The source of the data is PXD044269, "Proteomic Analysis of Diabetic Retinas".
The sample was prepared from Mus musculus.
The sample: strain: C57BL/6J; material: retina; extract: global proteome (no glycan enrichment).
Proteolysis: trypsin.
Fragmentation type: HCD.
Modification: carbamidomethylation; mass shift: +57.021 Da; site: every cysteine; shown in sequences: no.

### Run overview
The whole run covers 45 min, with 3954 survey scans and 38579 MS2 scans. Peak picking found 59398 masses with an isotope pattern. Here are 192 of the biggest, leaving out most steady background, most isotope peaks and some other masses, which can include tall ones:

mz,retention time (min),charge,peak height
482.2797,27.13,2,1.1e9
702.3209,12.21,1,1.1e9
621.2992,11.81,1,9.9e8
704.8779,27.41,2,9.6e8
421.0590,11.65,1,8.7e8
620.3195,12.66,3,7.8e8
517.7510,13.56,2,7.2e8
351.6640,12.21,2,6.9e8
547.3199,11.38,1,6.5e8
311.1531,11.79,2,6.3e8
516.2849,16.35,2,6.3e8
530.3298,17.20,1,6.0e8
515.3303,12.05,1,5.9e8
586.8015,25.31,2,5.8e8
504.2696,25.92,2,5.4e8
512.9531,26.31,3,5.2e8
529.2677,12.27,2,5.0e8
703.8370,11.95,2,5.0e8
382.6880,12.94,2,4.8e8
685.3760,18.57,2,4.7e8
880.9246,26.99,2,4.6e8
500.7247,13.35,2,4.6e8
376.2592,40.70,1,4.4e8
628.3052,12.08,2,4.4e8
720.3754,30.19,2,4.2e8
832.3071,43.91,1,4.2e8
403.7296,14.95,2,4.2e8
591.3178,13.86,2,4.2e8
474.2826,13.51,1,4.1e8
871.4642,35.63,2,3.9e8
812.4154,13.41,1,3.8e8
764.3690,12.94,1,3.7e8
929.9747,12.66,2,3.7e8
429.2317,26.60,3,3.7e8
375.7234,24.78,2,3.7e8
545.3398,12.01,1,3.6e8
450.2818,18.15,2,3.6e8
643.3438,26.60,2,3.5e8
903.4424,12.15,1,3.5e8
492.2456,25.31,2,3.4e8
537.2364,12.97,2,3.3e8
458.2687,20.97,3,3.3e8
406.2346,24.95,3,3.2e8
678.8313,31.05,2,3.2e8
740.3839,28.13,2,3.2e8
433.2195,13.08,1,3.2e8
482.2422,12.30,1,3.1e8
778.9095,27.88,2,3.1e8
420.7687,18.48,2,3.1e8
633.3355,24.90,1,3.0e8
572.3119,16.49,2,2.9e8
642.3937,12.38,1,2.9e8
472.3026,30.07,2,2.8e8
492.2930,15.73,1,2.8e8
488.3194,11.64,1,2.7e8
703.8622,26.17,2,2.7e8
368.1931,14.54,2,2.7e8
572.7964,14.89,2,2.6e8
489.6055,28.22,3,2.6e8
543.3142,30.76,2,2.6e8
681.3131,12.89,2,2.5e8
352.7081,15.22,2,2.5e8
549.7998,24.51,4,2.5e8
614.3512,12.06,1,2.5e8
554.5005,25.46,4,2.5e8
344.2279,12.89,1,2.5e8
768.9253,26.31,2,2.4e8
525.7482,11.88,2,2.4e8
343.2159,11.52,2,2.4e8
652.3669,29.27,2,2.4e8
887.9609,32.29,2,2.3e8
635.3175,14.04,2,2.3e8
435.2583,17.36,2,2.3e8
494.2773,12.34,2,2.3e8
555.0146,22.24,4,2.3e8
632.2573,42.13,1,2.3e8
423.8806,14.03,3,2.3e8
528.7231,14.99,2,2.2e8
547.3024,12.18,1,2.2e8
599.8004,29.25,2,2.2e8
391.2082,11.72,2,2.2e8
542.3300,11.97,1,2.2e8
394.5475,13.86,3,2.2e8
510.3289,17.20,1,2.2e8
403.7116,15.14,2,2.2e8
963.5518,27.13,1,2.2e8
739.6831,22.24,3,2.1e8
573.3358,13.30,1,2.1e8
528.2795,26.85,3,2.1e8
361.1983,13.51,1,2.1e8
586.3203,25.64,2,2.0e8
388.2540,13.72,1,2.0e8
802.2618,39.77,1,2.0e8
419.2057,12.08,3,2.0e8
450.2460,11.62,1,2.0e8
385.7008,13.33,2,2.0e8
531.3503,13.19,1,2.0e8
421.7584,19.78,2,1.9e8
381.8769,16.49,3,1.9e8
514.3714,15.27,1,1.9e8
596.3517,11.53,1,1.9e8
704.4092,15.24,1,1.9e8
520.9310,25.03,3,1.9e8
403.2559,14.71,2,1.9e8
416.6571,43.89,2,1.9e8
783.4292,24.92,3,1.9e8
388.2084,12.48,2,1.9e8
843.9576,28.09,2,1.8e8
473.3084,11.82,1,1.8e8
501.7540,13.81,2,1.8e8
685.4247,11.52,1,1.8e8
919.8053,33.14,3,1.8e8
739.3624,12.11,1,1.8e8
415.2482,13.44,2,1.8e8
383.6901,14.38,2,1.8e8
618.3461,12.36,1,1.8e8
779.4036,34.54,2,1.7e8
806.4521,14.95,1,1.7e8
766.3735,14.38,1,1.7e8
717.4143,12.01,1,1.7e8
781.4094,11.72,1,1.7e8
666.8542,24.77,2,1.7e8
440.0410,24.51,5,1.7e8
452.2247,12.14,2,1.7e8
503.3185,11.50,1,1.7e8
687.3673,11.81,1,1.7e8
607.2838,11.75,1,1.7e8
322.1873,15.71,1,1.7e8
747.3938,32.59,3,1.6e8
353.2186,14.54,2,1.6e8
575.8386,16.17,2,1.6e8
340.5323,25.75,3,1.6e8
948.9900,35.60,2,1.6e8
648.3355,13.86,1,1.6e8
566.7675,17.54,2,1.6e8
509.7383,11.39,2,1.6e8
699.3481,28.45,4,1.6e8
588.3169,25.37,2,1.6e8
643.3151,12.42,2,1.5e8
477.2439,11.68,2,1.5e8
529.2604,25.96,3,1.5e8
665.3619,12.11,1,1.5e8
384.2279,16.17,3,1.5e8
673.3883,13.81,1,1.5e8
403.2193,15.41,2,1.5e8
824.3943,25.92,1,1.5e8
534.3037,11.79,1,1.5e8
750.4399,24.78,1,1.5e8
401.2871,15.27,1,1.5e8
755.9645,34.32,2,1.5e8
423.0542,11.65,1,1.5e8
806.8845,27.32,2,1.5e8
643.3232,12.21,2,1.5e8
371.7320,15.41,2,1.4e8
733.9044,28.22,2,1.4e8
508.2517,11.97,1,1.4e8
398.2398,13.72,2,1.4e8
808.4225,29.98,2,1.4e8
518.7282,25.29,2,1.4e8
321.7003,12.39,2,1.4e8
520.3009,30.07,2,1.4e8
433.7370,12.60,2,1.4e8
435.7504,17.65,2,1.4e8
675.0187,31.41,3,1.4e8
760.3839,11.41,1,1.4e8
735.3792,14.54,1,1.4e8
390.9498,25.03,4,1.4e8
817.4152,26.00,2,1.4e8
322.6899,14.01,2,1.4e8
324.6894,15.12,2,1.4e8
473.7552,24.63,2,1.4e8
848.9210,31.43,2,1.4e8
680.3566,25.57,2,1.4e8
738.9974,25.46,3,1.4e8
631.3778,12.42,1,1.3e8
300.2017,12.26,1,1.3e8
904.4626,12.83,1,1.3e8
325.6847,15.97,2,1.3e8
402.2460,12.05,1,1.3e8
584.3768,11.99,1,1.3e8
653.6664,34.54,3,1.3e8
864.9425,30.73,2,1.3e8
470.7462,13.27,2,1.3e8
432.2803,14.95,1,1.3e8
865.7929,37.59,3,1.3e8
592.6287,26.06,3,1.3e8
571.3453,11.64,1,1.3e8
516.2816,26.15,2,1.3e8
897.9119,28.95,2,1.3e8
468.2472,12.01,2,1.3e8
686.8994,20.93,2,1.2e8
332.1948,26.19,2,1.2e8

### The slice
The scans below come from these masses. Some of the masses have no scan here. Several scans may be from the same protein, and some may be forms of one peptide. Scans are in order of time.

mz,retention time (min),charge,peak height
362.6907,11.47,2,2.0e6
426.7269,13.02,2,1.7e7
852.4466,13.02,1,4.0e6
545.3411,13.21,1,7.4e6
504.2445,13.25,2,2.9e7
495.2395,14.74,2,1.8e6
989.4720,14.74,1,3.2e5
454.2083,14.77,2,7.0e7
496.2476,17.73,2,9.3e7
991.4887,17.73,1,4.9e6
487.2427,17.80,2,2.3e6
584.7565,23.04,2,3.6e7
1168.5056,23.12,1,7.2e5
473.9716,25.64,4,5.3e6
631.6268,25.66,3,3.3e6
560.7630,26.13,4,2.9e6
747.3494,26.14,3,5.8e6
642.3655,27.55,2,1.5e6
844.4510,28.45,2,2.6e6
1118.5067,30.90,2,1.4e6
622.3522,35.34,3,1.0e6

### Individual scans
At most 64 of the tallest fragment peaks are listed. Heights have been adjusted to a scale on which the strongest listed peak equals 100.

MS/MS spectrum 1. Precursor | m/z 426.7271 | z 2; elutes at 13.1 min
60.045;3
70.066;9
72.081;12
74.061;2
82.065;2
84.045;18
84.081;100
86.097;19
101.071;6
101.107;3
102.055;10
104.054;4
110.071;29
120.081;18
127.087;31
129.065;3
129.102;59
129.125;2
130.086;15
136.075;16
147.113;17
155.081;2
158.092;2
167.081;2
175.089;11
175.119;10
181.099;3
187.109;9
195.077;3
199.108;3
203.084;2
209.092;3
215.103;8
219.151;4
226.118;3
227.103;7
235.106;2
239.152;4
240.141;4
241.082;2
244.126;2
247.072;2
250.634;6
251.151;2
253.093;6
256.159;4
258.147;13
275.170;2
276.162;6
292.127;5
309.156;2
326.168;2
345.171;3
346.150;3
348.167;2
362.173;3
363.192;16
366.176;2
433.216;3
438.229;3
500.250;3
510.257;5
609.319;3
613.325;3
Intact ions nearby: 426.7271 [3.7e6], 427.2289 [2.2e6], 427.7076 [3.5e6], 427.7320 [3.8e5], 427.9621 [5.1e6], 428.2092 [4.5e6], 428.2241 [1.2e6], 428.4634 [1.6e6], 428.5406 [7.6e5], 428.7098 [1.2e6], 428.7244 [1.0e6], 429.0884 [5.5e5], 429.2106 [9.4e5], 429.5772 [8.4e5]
Assignments: y1 +K 147.113, y3 +SE 363.192, y4 +F 510.257, y5 +V 609.319, b2 +KD 244.126, y1-H2O 129.102, y1-NH3 130.086, y2-H2O 258.147, y3-H2O 345.171, b2-H2O 226.118, b2-NH3 227.103, b3-NH3 326.168, a1 101.107, int. DVF 362.173, immonium S 60.045, immonium V 72.081, immonium E-H2O 84.045, immonium K-NH3 84.081, immonium E 102.055, immonium F 120.081
Top candidate: KDVFSEK
Chance of being right: 95%
From: Guanine nucleotide-binding protein G(t) subunit alpha-1 (Gnat1, P20612)

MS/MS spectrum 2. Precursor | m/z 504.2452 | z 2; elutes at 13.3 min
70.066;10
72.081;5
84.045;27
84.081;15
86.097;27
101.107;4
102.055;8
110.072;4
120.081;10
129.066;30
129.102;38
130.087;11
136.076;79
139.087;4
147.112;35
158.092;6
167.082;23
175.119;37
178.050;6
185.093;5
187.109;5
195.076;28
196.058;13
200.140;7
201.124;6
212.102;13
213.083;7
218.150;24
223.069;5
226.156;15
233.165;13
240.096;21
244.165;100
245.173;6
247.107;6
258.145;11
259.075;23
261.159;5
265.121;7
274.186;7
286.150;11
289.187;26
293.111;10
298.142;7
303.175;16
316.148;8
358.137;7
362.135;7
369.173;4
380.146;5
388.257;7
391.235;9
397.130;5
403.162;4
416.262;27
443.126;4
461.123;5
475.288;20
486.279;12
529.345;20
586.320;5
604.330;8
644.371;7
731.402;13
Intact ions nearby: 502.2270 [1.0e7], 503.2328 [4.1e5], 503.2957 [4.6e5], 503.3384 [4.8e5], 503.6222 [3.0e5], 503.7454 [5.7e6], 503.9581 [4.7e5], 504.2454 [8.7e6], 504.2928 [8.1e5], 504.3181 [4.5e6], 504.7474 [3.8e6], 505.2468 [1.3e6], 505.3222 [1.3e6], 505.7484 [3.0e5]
Assignments: y1 +R 175.119, y2 +Q 303.175, y3 +I 416.262, y4 +I 529.345, y5 +D 644.371, y6 +S 731.402, y1-NH3 158.092, y2-NH3 286.150, b2-H2O 259.075, a1 102.055, int. SDI-H2O 298.142, int. SDI 316.148, immonium E-H2O 84.045, immonium L/I 86.097
Top candidate: EM[+15.9949]SDIIQR
Chance of being right: 99%
From: Guanine nucleotide-binding protein G(t) subunit alpha-1 (Gnat1, P20612)

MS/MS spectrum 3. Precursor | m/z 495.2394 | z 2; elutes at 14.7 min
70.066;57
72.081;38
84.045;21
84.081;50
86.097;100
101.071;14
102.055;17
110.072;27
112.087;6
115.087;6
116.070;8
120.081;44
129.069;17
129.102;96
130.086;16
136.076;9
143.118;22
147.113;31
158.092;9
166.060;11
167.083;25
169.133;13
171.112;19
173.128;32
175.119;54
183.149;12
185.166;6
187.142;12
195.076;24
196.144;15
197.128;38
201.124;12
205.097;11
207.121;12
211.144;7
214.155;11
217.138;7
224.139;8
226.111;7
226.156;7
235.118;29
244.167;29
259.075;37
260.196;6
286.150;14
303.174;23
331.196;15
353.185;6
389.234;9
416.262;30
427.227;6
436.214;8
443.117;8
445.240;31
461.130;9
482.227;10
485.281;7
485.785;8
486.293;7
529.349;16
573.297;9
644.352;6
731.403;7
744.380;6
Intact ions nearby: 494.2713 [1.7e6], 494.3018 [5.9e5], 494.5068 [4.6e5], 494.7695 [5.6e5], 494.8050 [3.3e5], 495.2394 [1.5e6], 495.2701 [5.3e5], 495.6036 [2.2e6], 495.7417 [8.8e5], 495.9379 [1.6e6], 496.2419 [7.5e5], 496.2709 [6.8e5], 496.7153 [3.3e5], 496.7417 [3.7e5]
Relative to scan 2, the neutral mass is about 18.01 Da lighter. Recurring here: scan 2's y1, y2, y3, y4 and y6.
Assignments: y1 +R 175.119, y2 +Q 303.174, y3 +I 416.262, y4 +I 529.349, y6 +SD 731.403, b2 +[-18.0106]-EM[+15.9949] 259.075, b4 +SD 461.130, y1-NH3 158.092, y2-NH3 286.150, b2-CH4SO 195.076, b4-H2O 443.117, a1 84.045, immonium L/I 86.097, immonium Q 101.071, immonium E 102.055, immonium R-NH3 112.087
Top candidate: [-18.0106]-EM[+15.9949]SDIIQR
Chance of being right: 90%
From: Guanine nucleotide-binding protein G(t) subunit alpha-1 (Gnat1, P20612)

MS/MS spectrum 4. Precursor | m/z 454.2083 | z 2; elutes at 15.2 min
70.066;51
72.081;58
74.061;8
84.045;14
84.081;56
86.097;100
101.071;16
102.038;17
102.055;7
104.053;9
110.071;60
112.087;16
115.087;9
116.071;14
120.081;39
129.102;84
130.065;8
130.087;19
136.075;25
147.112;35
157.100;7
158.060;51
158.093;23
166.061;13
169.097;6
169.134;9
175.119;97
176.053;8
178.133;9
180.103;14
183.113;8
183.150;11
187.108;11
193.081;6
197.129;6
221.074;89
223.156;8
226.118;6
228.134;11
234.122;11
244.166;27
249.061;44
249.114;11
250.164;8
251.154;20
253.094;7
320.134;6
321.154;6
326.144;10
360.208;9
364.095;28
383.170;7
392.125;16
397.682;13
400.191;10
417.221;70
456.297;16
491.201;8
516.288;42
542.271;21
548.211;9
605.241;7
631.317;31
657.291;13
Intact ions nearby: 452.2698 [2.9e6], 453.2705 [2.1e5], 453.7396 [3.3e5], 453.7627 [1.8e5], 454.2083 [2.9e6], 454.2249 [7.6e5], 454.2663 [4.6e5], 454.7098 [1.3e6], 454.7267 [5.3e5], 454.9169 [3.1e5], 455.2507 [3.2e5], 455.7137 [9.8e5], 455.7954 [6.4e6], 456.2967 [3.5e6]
Assignments: y1 +R 175.119, y4 +GGQ 417.221, y5 +V 516.288, b3 +M[+15.9949]FD[-18.0106] 392.125, b4 +V 491.201, b5 +G 548.211, b6 +G 605.241, y1-NH3 158.093, y4-NH3 400.191, immonium V 72.081, immonium Q-NH3 84.045, immonium Q 101.071, immonium M 104.053, immonium R-NH3 112.087, immonium F 120.081
Top candidate: M[+15.9949]FD[-18.0106]VGGQR
Chance of being right: 55%
From: Guanine nucleotide-binding protein G(t) subunit alpha-1 (Gnat1, P20612) (or a close relative), if the peptide is right

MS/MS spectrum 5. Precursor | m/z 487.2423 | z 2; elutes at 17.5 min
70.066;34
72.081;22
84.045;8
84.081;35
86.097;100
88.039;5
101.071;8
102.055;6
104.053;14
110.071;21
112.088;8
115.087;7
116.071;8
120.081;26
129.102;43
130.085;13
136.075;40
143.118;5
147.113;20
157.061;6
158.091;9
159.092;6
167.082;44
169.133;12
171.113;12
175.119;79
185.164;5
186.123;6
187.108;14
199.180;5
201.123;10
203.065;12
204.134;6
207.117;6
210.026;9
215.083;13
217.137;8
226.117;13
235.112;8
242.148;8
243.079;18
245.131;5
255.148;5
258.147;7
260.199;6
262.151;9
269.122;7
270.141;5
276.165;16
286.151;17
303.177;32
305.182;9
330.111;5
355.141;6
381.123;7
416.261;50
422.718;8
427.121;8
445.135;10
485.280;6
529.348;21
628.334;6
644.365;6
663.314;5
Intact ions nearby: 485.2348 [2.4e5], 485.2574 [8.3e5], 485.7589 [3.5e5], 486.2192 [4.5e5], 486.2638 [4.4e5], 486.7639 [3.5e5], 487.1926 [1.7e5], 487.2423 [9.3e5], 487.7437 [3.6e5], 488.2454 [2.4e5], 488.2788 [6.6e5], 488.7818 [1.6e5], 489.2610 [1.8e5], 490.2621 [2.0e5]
Against scan 3, this peptide measures about 15.99 Da lighter. Shared peaks include that scan's y1, y2, y3 and y4. Moved by the same mass: that scan's b2 to 243.079, b4 to 445.135.
Assignments: y1 +R 175.119, y2 +Q 303.177, y3 +I 416.261, y4 +I 529.348, y5 +D 644.365, b2 +[-18.0106]-EM 243.079, b3 +S 330.111, b4 +D 445.135, y1-NH3 158.091, y2-NH3 286.151, y7-H2O++ 422.718, a1 84.045, a2 215.083, int. SD 203.065, int. IQ 242.148, immonium L/I 86.097, immonium D 88.039, immonium Q 101.071, immonium E 102.055, immonium M 104.053, immonium R-NH3 112.088
Top candidate: [-18.0106]-EMSDIIQR
Chance of being right: 70%
From: Guanine nucleotide-binding protein G(t) subunit alpha-1 (Gnat1, P20612), if the peptide is right

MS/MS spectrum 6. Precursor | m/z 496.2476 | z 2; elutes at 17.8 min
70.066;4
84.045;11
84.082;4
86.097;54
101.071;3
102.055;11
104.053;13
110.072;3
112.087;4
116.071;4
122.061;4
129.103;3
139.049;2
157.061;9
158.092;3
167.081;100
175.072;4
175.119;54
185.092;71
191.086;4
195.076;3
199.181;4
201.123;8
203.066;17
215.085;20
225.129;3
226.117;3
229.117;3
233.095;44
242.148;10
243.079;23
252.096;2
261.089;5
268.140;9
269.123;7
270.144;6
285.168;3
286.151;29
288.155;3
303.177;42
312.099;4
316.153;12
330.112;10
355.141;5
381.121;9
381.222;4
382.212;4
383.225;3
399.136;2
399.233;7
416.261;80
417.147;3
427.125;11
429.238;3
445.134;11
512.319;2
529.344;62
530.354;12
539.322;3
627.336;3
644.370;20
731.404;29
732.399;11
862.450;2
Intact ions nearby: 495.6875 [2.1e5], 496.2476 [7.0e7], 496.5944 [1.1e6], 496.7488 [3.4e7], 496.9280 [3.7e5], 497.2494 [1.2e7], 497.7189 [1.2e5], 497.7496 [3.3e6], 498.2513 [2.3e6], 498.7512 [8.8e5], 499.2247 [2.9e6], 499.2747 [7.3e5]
Relative to scan 2, this peptide measures about 16.00 Da lighter. Recurring here: that scan's y1, y2, y3, y4, y5 and y6.
Assignments: y1 +R 175.119, y2 +Q 303.177, y3 +I 416.261, y4 +I 529.344, y5 +D 644.370, y6 +S 731.404, y7 +M 862.450, b2 +EM 261.089, y1-NH3 158.092, y2-H2O 285.168, y2-NH3 286.151, y3-NH3 399.233, y4-NH3 512.319, b2-H2O 243.079, b3-H2O 330.112, b4-H2O 445.134, a1 102.055, a2 233.095, int. SD-CO 175.072, int. DI-CO 201.123, int. SD 203.066, int. DI 229.117, int. IQ 242.148, immonium E-H2O 84.045, immonium L/I 86.097, immonium Q 101.071, immonium M 104.053, immonium R-NH3 112.087
Top candidate: EMSDIIQR
Chance of being right: 99%
From: Guanine nucleotide-binding protein G(t) subunit alpha-1 (Gnat1, P20612)

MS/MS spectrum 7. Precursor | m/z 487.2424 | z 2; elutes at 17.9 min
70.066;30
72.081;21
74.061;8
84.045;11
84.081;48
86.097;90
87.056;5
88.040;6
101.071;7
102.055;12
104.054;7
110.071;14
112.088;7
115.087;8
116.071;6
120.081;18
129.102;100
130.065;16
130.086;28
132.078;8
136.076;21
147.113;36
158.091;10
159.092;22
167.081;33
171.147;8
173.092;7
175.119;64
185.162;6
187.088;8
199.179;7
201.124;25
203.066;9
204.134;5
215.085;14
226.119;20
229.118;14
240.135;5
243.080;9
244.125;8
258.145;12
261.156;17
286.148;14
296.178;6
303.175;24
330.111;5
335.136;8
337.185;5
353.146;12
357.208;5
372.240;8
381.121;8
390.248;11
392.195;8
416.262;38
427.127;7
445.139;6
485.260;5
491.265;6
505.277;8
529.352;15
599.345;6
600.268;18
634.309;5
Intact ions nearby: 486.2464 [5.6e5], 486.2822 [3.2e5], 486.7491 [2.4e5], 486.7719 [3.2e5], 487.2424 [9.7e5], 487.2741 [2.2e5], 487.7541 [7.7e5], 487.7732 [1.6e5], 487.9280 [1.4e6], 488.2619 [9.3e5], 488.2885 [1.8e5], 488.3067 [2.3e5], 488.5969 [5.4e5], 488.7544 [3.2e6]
Relative to scan 3, this peptide measures about 15.99 Da lighter. Shared peaks include that scan's y1, y2 and y3. Moved by the same mass: scan 3's b2 to 243.080, b4 to 445.139.
Assignments: y1 +R 175.119, y2 +Q 303.175, y3 +I 416.262, b2 +[-18.0106]-EM 243.080, b3 +S 330.111, b4 +D 445.139, y1-NH3 158.091, y2-NH3 286.148, b4-H2O 427.127, a1 84.045, a2 215.085, immonium L/I 86.097, immonium D 88.040, immonium Q 101.071, immonium E 102.055, immonium M 104.054, immonium R-NH3 112.088
Top candidate: [-18.0106]-EMSDIIQR
Chance of being right: 70%
From: Guanine nucleotide-binding protein G(t) subunit alpha-1 (Gnat1, P20612), if the peptide is right

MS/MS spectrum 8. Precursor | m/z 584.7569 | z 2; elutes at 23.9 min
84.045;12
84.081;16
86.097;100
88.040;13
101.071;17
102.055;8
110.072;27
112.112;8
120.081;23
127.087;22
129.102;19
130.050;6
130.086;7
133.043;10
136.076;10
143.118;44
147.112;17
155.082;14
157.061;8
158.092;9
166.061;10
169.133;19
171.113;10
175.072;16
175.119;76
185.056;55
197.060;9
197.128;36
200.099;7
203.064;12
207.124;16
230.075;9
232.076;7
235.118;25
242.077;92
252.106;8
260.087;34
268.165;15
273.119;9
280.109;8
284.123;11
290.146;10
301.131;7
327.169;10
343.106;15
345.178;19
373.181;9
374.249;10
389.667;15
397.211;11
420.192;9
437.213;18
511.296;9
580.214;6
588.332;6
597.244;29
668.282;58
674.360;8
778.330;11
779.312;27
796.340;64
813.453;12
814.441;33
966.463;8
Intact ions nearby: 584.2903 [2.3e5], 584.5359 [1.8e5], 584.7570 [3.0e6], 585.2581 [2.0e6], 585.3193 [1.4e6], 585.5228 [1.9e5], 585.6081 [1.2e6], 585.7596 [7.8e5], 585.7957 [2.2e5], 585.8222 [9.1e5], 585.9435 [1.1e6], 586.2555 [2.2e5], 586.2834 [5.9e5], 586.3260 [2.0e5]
Assignments: y1 +R 175.119, y2 +D 290.146, y3 +F 437.213, y4 +C 597.244, y5 +A 668.282, y6 +Q 796.340, b2 +DS 203.064, b3 +G 260.087, y1-NH3 158.092, y2-NH3 273.119, y3-NH3 420.192, y4-NH3 580.214, y6-H2O 778.330, y6-NH3 779.312, y6-H2O++ 389.667, b2-H2O 185.056, b3-H2O 242.077, a1 88.040, a2 175.072, int. GI-CO 143.118, int. GI 171.113, int. AC 232.076, immonium Q-NH3 84.045, immonium L/I 86.097, immonium Q 101.071, immonium F 120.081, immonium C(cam) 133.043
Top candidate: DSGIQACFDR
Chance of being right: 99%
From: Guanine nucleotide-binding protein G(t) subunit alpha-1 (Gnat1, P20612)

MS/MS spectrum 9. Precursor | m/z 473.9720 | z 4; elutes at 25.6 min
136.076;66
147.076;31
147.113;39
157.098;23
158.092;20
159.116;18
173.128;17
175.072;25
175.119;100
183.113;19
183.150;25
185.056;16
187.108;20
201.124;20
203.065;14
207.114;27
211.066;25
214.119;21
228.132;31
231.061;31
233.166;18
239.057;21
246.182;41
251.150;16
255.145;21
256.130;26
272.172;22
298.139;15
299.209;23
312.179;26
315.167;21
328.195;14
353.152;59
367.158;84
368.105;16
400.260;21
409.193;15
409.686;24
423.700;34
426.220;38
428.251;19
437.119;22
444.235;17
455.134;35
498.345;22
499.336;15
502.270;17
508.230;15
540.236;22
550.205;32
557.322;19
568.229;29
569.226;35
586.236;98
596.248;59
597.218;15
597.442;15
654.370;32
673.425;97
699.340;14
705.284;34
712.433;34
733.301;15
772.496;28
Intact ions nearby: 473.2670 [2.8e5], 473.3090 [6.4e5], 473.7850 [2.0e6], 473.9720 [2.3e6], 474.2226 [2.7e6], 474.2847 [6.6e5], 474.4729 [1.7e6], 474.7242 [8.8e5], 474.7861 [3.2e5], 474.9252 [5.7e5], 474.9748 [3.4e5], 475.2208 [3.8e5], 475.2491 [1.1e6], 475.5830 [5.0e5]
Assignments: y1 +R 175.119, y2 +H 312.179, y3 +N 426.220, y5 +IC 699.340, b5 596.248, b6 +H 733.301, b6++ 367.158, b7++ +L 423.700, y1-NH3 158.092, y3-NH3 409.193, y4-NH3 569.226, int. NSI 315.167
Top candidate: M[+15.9949]HE[-18.0106]SLHLFNSICNHR
Chance of being right: 50%
Other contenders: M[+15.9949]HES[-18.0106]LHLFNSICNHR [35%]
The fragments leave the site open.
From: Guanine nucleotide-binding protein G(t) subunit alpha-1 (Gnat1, P20612)

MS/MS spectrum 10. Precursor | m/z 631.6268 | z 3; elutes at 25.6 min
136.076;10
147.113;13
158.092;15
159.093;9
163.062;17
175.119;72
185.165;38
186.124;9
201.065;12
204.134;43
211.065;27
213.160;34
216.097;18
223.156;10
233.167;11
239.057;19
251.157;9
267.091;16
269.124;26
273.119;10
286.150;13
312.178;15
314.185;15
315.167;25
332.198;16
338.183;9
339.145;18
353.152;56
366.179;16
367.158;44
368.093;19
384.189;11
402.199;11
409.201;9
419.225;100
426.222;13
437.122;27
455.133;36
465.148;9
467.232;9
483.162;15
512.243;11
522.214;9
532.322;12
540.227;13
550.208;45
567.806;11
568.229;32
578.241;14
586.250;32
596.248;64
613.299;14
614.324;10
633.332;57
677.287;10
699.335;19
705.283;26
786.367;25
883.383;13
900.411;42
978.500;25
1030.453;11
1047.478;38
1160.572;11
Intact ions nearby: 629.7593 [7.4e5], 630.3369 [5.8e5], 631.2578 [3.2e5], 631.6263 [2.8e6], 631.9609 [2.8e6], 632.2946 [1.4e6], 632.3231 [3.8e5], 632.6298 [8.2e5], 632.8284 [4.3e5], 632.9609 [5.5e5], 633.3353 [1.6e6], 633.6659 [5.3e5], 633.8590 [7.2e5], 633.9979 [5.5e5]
Assignments: y1 +R 175.119, y2 +H 312.178, y3 +N 426.222, y4 +C 586.250, y5 +I 699.335, y6 +S 786.367, y7 +N 900.411, y8 +F 1047.478, y9 +L 1160.572, b4 483.162, b5 +L 596.248, b6++ +H 367.158, y1-NH3 158.092, y7-NH3 883.383, y8-NH3 1030.453, b2-H2O 267.091, b5-H2O 578.241, int. NSI 315.167, int. SLH 338.183
Top candidate: M[+15.9949]HE[-18.0106]SLHLFNSICNHR
Chance of being right: 40%
Other contenders: M[+15.9949]HES[-18.0106]LHLFNSICNHR [30%]
The fragments leave the site open.
From: Guanine nucleotide-binding protein G(t) subunit alpha-1 (Gnat1, P20612), if the peptide is right

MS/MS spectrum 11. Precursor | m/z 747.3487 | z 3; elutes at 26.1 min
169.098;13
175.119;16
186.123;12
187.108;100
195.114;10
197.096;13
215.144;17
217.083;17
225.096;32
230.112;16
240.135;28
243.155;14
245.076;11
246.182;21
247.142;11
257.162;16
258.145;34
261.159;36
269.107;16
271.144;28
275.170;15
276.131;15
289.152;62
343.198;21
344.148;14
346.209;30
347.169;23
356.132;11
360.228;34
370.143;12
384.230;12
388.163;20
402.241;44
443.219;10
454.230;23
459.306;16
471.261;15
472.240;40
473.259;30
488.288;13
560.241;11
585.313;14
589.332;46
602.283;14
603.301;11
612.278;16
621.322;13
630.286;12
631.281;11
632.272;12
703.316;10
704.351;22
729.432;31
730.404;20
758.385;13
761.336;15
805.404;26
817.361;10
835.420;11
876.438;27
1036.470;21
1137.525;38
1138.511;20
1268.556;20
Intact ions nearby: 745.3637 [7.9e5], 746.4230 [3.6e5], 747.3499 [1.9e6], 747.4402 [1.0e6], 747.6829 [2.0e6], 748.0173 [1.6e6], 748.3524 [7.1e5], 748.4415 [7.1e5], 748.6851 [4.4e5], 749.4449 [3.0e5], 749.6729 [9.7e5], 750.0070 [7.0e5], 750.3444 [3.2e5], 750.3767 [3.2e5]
Assignments: y2 +VK 246.182, y3 +N 360.228, y4 +Q 488.288, y5 +T 589.332, y6 +D 704.351, y7 +T 805.404, y8 +A 876.438, y9 +C 1036.470, y10 +T 1137.525, y11 +M 1268.556, y12++ +H 703.316, b3 +DVK 343.198, b4 +E 472.240, b5 +I 585.313, b7 +YS 835.420, y4-NH3 471.261, b4-H2O 454.230, b14-H2O++ 817.361, a2 187.108, int. YSH 388.163
Top candidate: DVKEIYSHMTCATDTQNVK
Chance of being right: 99%
From: Guanine nucleotide-binding protein G(t) subunit alpha-1 (Gnat1, P20612) (or a close relative)

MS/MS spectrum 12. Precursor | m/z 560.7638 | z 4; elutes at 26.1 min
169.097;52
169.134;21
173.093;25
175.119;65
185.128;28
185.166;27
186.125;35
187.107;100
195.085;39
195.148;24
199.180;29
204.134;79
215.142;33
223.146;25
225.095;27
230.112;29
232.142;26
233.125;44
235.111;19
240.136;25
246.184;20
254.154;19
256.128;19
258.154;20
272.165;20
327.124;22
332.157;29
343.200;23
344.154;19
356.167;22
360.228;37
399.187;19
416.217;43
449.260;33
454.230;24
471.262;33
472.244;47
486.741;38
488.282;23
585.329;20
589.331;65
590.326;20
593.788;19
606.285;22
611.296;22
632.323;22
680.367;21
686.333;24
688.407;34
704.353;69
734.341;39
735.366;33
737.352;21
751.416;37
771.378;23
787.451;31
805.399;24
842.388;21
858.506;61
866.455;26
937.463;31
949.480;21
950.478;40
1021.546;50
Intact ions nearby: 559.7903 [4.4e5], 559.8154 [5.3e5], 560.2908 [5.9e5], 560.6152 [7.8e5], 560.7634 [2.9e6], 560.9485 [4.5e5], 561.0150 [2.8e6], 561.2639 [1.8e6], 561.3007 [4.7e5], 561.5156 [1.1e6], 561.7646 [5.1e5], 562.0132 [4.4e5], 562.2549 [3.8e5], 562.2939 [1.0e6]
The same neutral mass as scan 11, at another charge and at about the same time. The peaks in common include scan 11's b3, b4, y2, y3, y4, y5, y6 and y7.
Assignments: y2 +VK 246.184, y3 +N 360.228, y4 +Q 488.282, y5 +T 589.331, y6 +D 704.353, y7 +T 805.399, b3 +DVK 343.200, b4 +E 472.244, b5 +I 585.329, b8++ +YSH 486.741, y4-NH3 471.262, b4-H2O 454.230, b10-H2O++ 593.788, a2 187.107
Top candidate: DVKEIYSHMTCATDTQNVK
Chance of being right: 99%
From: Guanine nucleotide-binding protein G(t) subunit alpha-1 (Gnat1, P20612) (or a close relative)

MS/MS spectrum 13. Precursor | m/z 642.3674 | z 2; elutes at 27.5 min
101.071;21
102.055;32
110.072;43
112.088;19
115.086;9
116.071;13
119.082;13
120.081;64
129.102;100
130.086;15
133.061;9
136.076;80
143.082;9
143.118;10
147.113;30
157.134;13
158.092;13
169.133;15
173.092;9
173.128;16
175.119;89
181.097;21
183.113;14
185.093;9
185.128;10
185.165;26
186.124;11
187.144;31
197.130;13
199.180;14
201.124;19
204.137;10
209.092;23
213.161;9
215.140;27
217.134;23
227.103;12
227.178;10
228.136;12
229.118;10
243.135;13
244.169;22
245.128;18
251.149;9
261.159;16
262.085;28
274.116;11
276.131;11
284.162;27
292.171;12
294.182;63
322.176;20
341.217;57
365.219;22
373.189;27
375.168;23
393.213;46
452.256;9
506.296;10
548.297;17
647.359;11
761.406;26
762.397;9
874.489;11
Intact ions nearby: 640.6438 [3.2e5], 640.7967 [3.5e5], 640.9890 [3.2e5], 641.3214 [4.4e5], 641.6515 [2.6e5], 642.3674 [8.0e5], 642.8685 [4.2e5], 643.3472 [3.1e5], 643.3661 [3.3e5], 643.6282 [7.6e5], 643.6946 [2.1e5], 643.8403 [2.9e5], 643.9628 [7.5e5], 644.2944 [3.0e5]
Assignments: no assignments
Top candidate: none found

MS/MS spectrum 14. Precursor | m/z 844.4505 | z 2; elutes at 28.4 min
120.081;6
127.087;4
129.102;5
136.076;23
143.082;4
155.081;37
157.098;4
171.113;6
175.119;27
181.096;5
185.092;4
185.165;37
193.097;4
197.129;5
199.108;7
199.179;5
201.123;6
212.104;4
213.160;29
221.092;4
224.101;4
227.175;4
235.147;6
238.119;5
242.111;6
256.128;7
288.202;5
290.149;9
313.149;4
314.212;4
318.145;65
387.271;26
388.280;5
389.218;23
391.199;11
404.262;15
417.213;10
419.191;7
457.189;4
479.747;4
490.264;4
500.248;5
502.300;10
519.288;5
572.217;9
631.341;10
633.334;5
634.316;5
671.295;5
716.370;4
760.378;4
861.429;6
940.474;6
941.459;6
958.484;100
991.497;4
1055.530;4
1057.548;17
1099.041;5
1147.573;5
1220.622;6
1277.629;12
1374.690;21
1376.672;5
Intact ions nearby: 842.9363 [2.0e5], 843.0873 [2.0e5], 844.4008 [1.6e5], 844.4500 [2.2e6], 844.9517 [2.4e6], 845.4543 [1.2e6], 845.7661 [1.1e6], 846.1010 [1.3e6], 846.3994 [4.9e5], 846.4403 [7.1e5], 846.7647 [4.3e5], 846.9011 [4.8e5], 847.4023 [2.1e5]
Assignments: y1 +R 175.119, y2 +L 288.202, y3 +V 387.271, y4 +D 502.300, y6 +EQ[+0.9840] 760.378, y7 +T 861.429, y8 +P 958.484, y8++ 479.747, y10 +YV 1220.622, y11 +G 1277.629, y12 +P 1374.690, b2 +LV 213.160, b3 +T 314.212, b6 +PGY 631.341, b10 1057.548, y8-H2O 940.474, y8-NH3 941.459, a2 185.165, int. PG-CO 127.087, int. PG 155.081, int. TP-CO 171.113, int. TP-H2O 181.096, int. GY-CO 193.097, int. VP 197.129, int. TP 199.108, int. VT 201.123, int. GY 221.092, int. TPG-H2O 238.119, int. TPG 256.128, int. PGY 318.145, int. PGYV 417.213, int. TPGY 419.191, int. PTEQ[+0.9840] 457.189, int. PTEQ[+0.9840]D 572.217, immonium Y 136.076
Top candidate: LVTPGYVPTEQ[+0.9840]DVLR
Chance of being right: 98%
From: Guanine nucleotide-binding protein G(t) subunit alpha-1 (Gnat1, P20612)

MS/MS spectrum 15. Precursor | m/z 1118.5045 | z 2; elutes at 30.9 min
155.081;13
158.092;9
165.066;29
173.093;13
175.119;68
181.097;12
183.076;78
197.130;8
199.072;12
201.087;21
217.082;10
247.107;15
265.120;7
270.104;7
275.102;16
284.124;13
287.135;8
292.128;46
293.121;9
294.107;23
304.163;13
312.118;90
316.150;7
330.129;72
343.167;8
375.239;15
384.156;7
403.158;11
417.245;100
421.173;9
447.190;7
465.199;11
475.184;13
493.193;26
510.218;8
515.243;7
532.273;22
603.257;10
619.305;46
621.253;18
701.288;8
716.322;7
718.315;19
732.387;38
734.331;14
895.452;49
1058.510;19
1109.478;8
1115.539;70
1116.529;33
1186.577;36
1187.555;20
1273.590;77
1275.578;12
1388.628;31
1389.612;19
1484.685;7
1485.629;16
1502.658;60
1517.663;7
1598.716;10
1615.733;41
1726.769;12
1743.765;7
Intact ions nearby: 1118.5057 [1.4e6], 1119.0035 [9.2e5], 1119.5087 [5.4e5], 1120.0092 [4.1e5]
Assignments: y1 +R 175.119, y2 +E 304.163, y3 +L 417.245, y4 +D 532.273, y5 +S 619.305, y6 +L 732.387, y7 +Y 895.452, y8 +Y 1058.510, y9 +G 1115.539, y10 +A 1186.577, y11 +S 1273.590, y12 +D 1388.628, y13 +N 1502.658, y14 +L 1615.733, b2 +[+42.0106]-AS 201.087, b3 +E 330.129, b4 +Y 493.193, b5 +Q 621.253, b6 +L 734.331, y1-NH3 158.092, y2-NH3 287.135, y4-NH3 515.243, y13-H2O 1484.685, y13-NH3 1485.629, y14-NH3 1598.716, y15-NH3 1726.769, b2-H2O 183.076, b3-H2O 312.118, b4-H2O 475.184, b6-H2O 716.322, a2 173.093, a4 465.199, int. SE-H2O 199.072, int. SE 217.082, int. YQ 292.128, int. LSD 316.150, int. GYY 384.156, int. EYQ-H2O 403.158, int. EYQ 421.173
Top candidate: [+42.0106]-ASEYQLNDSAGYYLSDLER
Chance of being right: 85%
From: Guanine nucleotide-binding protein G(t) subunit alpha-1 (Gnat1, P20612)

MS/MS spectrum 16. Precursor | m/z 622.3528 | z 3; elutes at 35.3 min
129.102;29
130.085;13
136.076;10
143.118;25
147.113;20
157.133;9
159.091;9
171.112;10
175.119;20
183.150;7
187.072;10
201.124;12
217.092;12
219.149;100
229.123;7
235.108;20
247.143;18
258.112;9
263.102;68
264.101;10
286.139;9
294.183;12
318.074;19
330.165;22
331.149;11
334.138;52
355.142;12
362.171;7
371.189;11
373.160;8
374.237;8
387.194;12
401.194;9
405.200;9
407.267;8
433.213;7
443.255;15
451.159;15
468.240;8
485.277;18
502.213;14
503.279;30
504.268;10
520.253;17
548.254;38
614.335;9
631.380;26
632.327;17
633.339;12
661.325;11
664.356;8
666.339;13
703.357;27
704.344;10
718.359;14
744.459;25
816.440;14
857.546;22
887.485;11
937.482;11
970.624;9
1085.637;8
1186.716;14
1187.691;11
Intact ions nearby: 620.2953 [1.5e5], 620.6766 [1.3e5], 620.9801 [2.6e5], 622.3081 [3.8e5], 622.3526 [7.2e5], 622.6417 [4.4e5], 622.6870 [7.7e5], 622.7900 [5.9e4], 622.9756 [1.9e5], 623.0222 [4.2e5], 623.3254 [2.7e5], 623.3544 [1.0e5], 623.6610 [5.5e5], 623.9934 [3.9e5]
Assignments: y1 +K 147.113, y3 +NL 374.237, y4 +E 503.279, y5 +K 631.380, y6 +I 744.459, y7 +I 857.546, y8 +I 970.624, y9 +D 1085.637, y10 +T 1186.716, b2 +FV 247.143, y1-H2O 129.102, y1-NH3 130.085, y4-H2O 485.277, b6-H2O 661.325, a2 219.149, int. DAV 286.139, int. TDI 330.165, int. FDA 334.138, int. VFD 362.171
Top candidate: FVFDAVTDIIIKENLK
Chance of being right: 99%
From: Guanine nucleotide-binding protein G(t) subunit alpha-1 (Gnat1, P20612) (or a close relative)

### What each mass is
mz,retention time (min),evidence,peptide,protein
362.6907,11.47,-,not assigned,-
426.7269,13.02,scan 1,KDVFSEK,Gnat1
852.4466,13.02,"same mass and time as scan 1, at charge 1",KDVFSEK,Gnat1
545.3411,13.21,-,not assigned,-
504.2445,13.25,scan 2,EM[+15.9949]SDIIQR,Gnat1
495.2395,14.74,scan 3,[-18.0106]-EM[+15.9949]SDIIQR,Gnat1
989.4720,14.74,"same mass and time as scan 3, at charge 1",[-18.0106]-EM[+15.9949]SDIIQR,Gnat1
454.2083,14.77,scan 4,M[+15.9949]FD[-18.0106]VGGQR (uncertain),"Gnat1 (or a close relative), if the peptide is right"
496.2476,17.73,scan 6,EMSDIIQR,Gnat1
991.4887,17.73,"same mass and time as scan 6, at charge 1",EMSDIIQR,Gnat1
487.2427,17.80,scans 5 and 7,[-18.0106]-EMSDIIQR (uncertain),"Gnat1, if the peptide is right"
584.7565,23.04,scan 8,DSGIQACFDR,Gnat1
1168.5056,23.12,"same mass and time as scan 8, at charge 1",DSGIQACFDR,Gnat1
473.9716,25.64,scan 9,M[+15.9949]HE[-18.0106]SLHLFNSICNHR (site uncertain),Gnat1
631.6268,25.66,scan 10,M[+15.9949]HE[-18.0106]SLHLFNSICNHR (only a guess),"Gnat1, if the peptide is right"
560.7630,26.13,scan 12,DVKEIYSHMTCATDTQNVK,Gnat1 (or a close relative)
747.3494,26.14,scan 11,DVKEIYSHMTCATDTQNVK,Gnat1 (or a close relative)
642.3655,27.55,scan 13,not assigned,-
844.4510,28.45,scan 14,LVTPGYVPTEQ[+0.9840]DVLR,Gnat1
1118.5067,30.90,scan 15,[+42.0106]-ASEYQLNDSAGYYLSDLER,Gnat1
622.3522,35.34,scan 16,FVFDAVTDIIIKENLK,Gnat1 (or a close relative)

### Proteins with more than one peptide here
- Scans 1, 2, 3, 6, 8, 9, 11, 12, 14, 15 and 16: 8 peptides of Guanine nucleotide-binding protein G(t) subunit alpha-1 (Gnat1, P20612). These scans cover residues 118-125, 129-172, 239-253, 267-273 and 311-345 of its 350 residues. 2 of the peptides could also come from a close relative. Scans 4, 5, 7 and 10 may belong here too.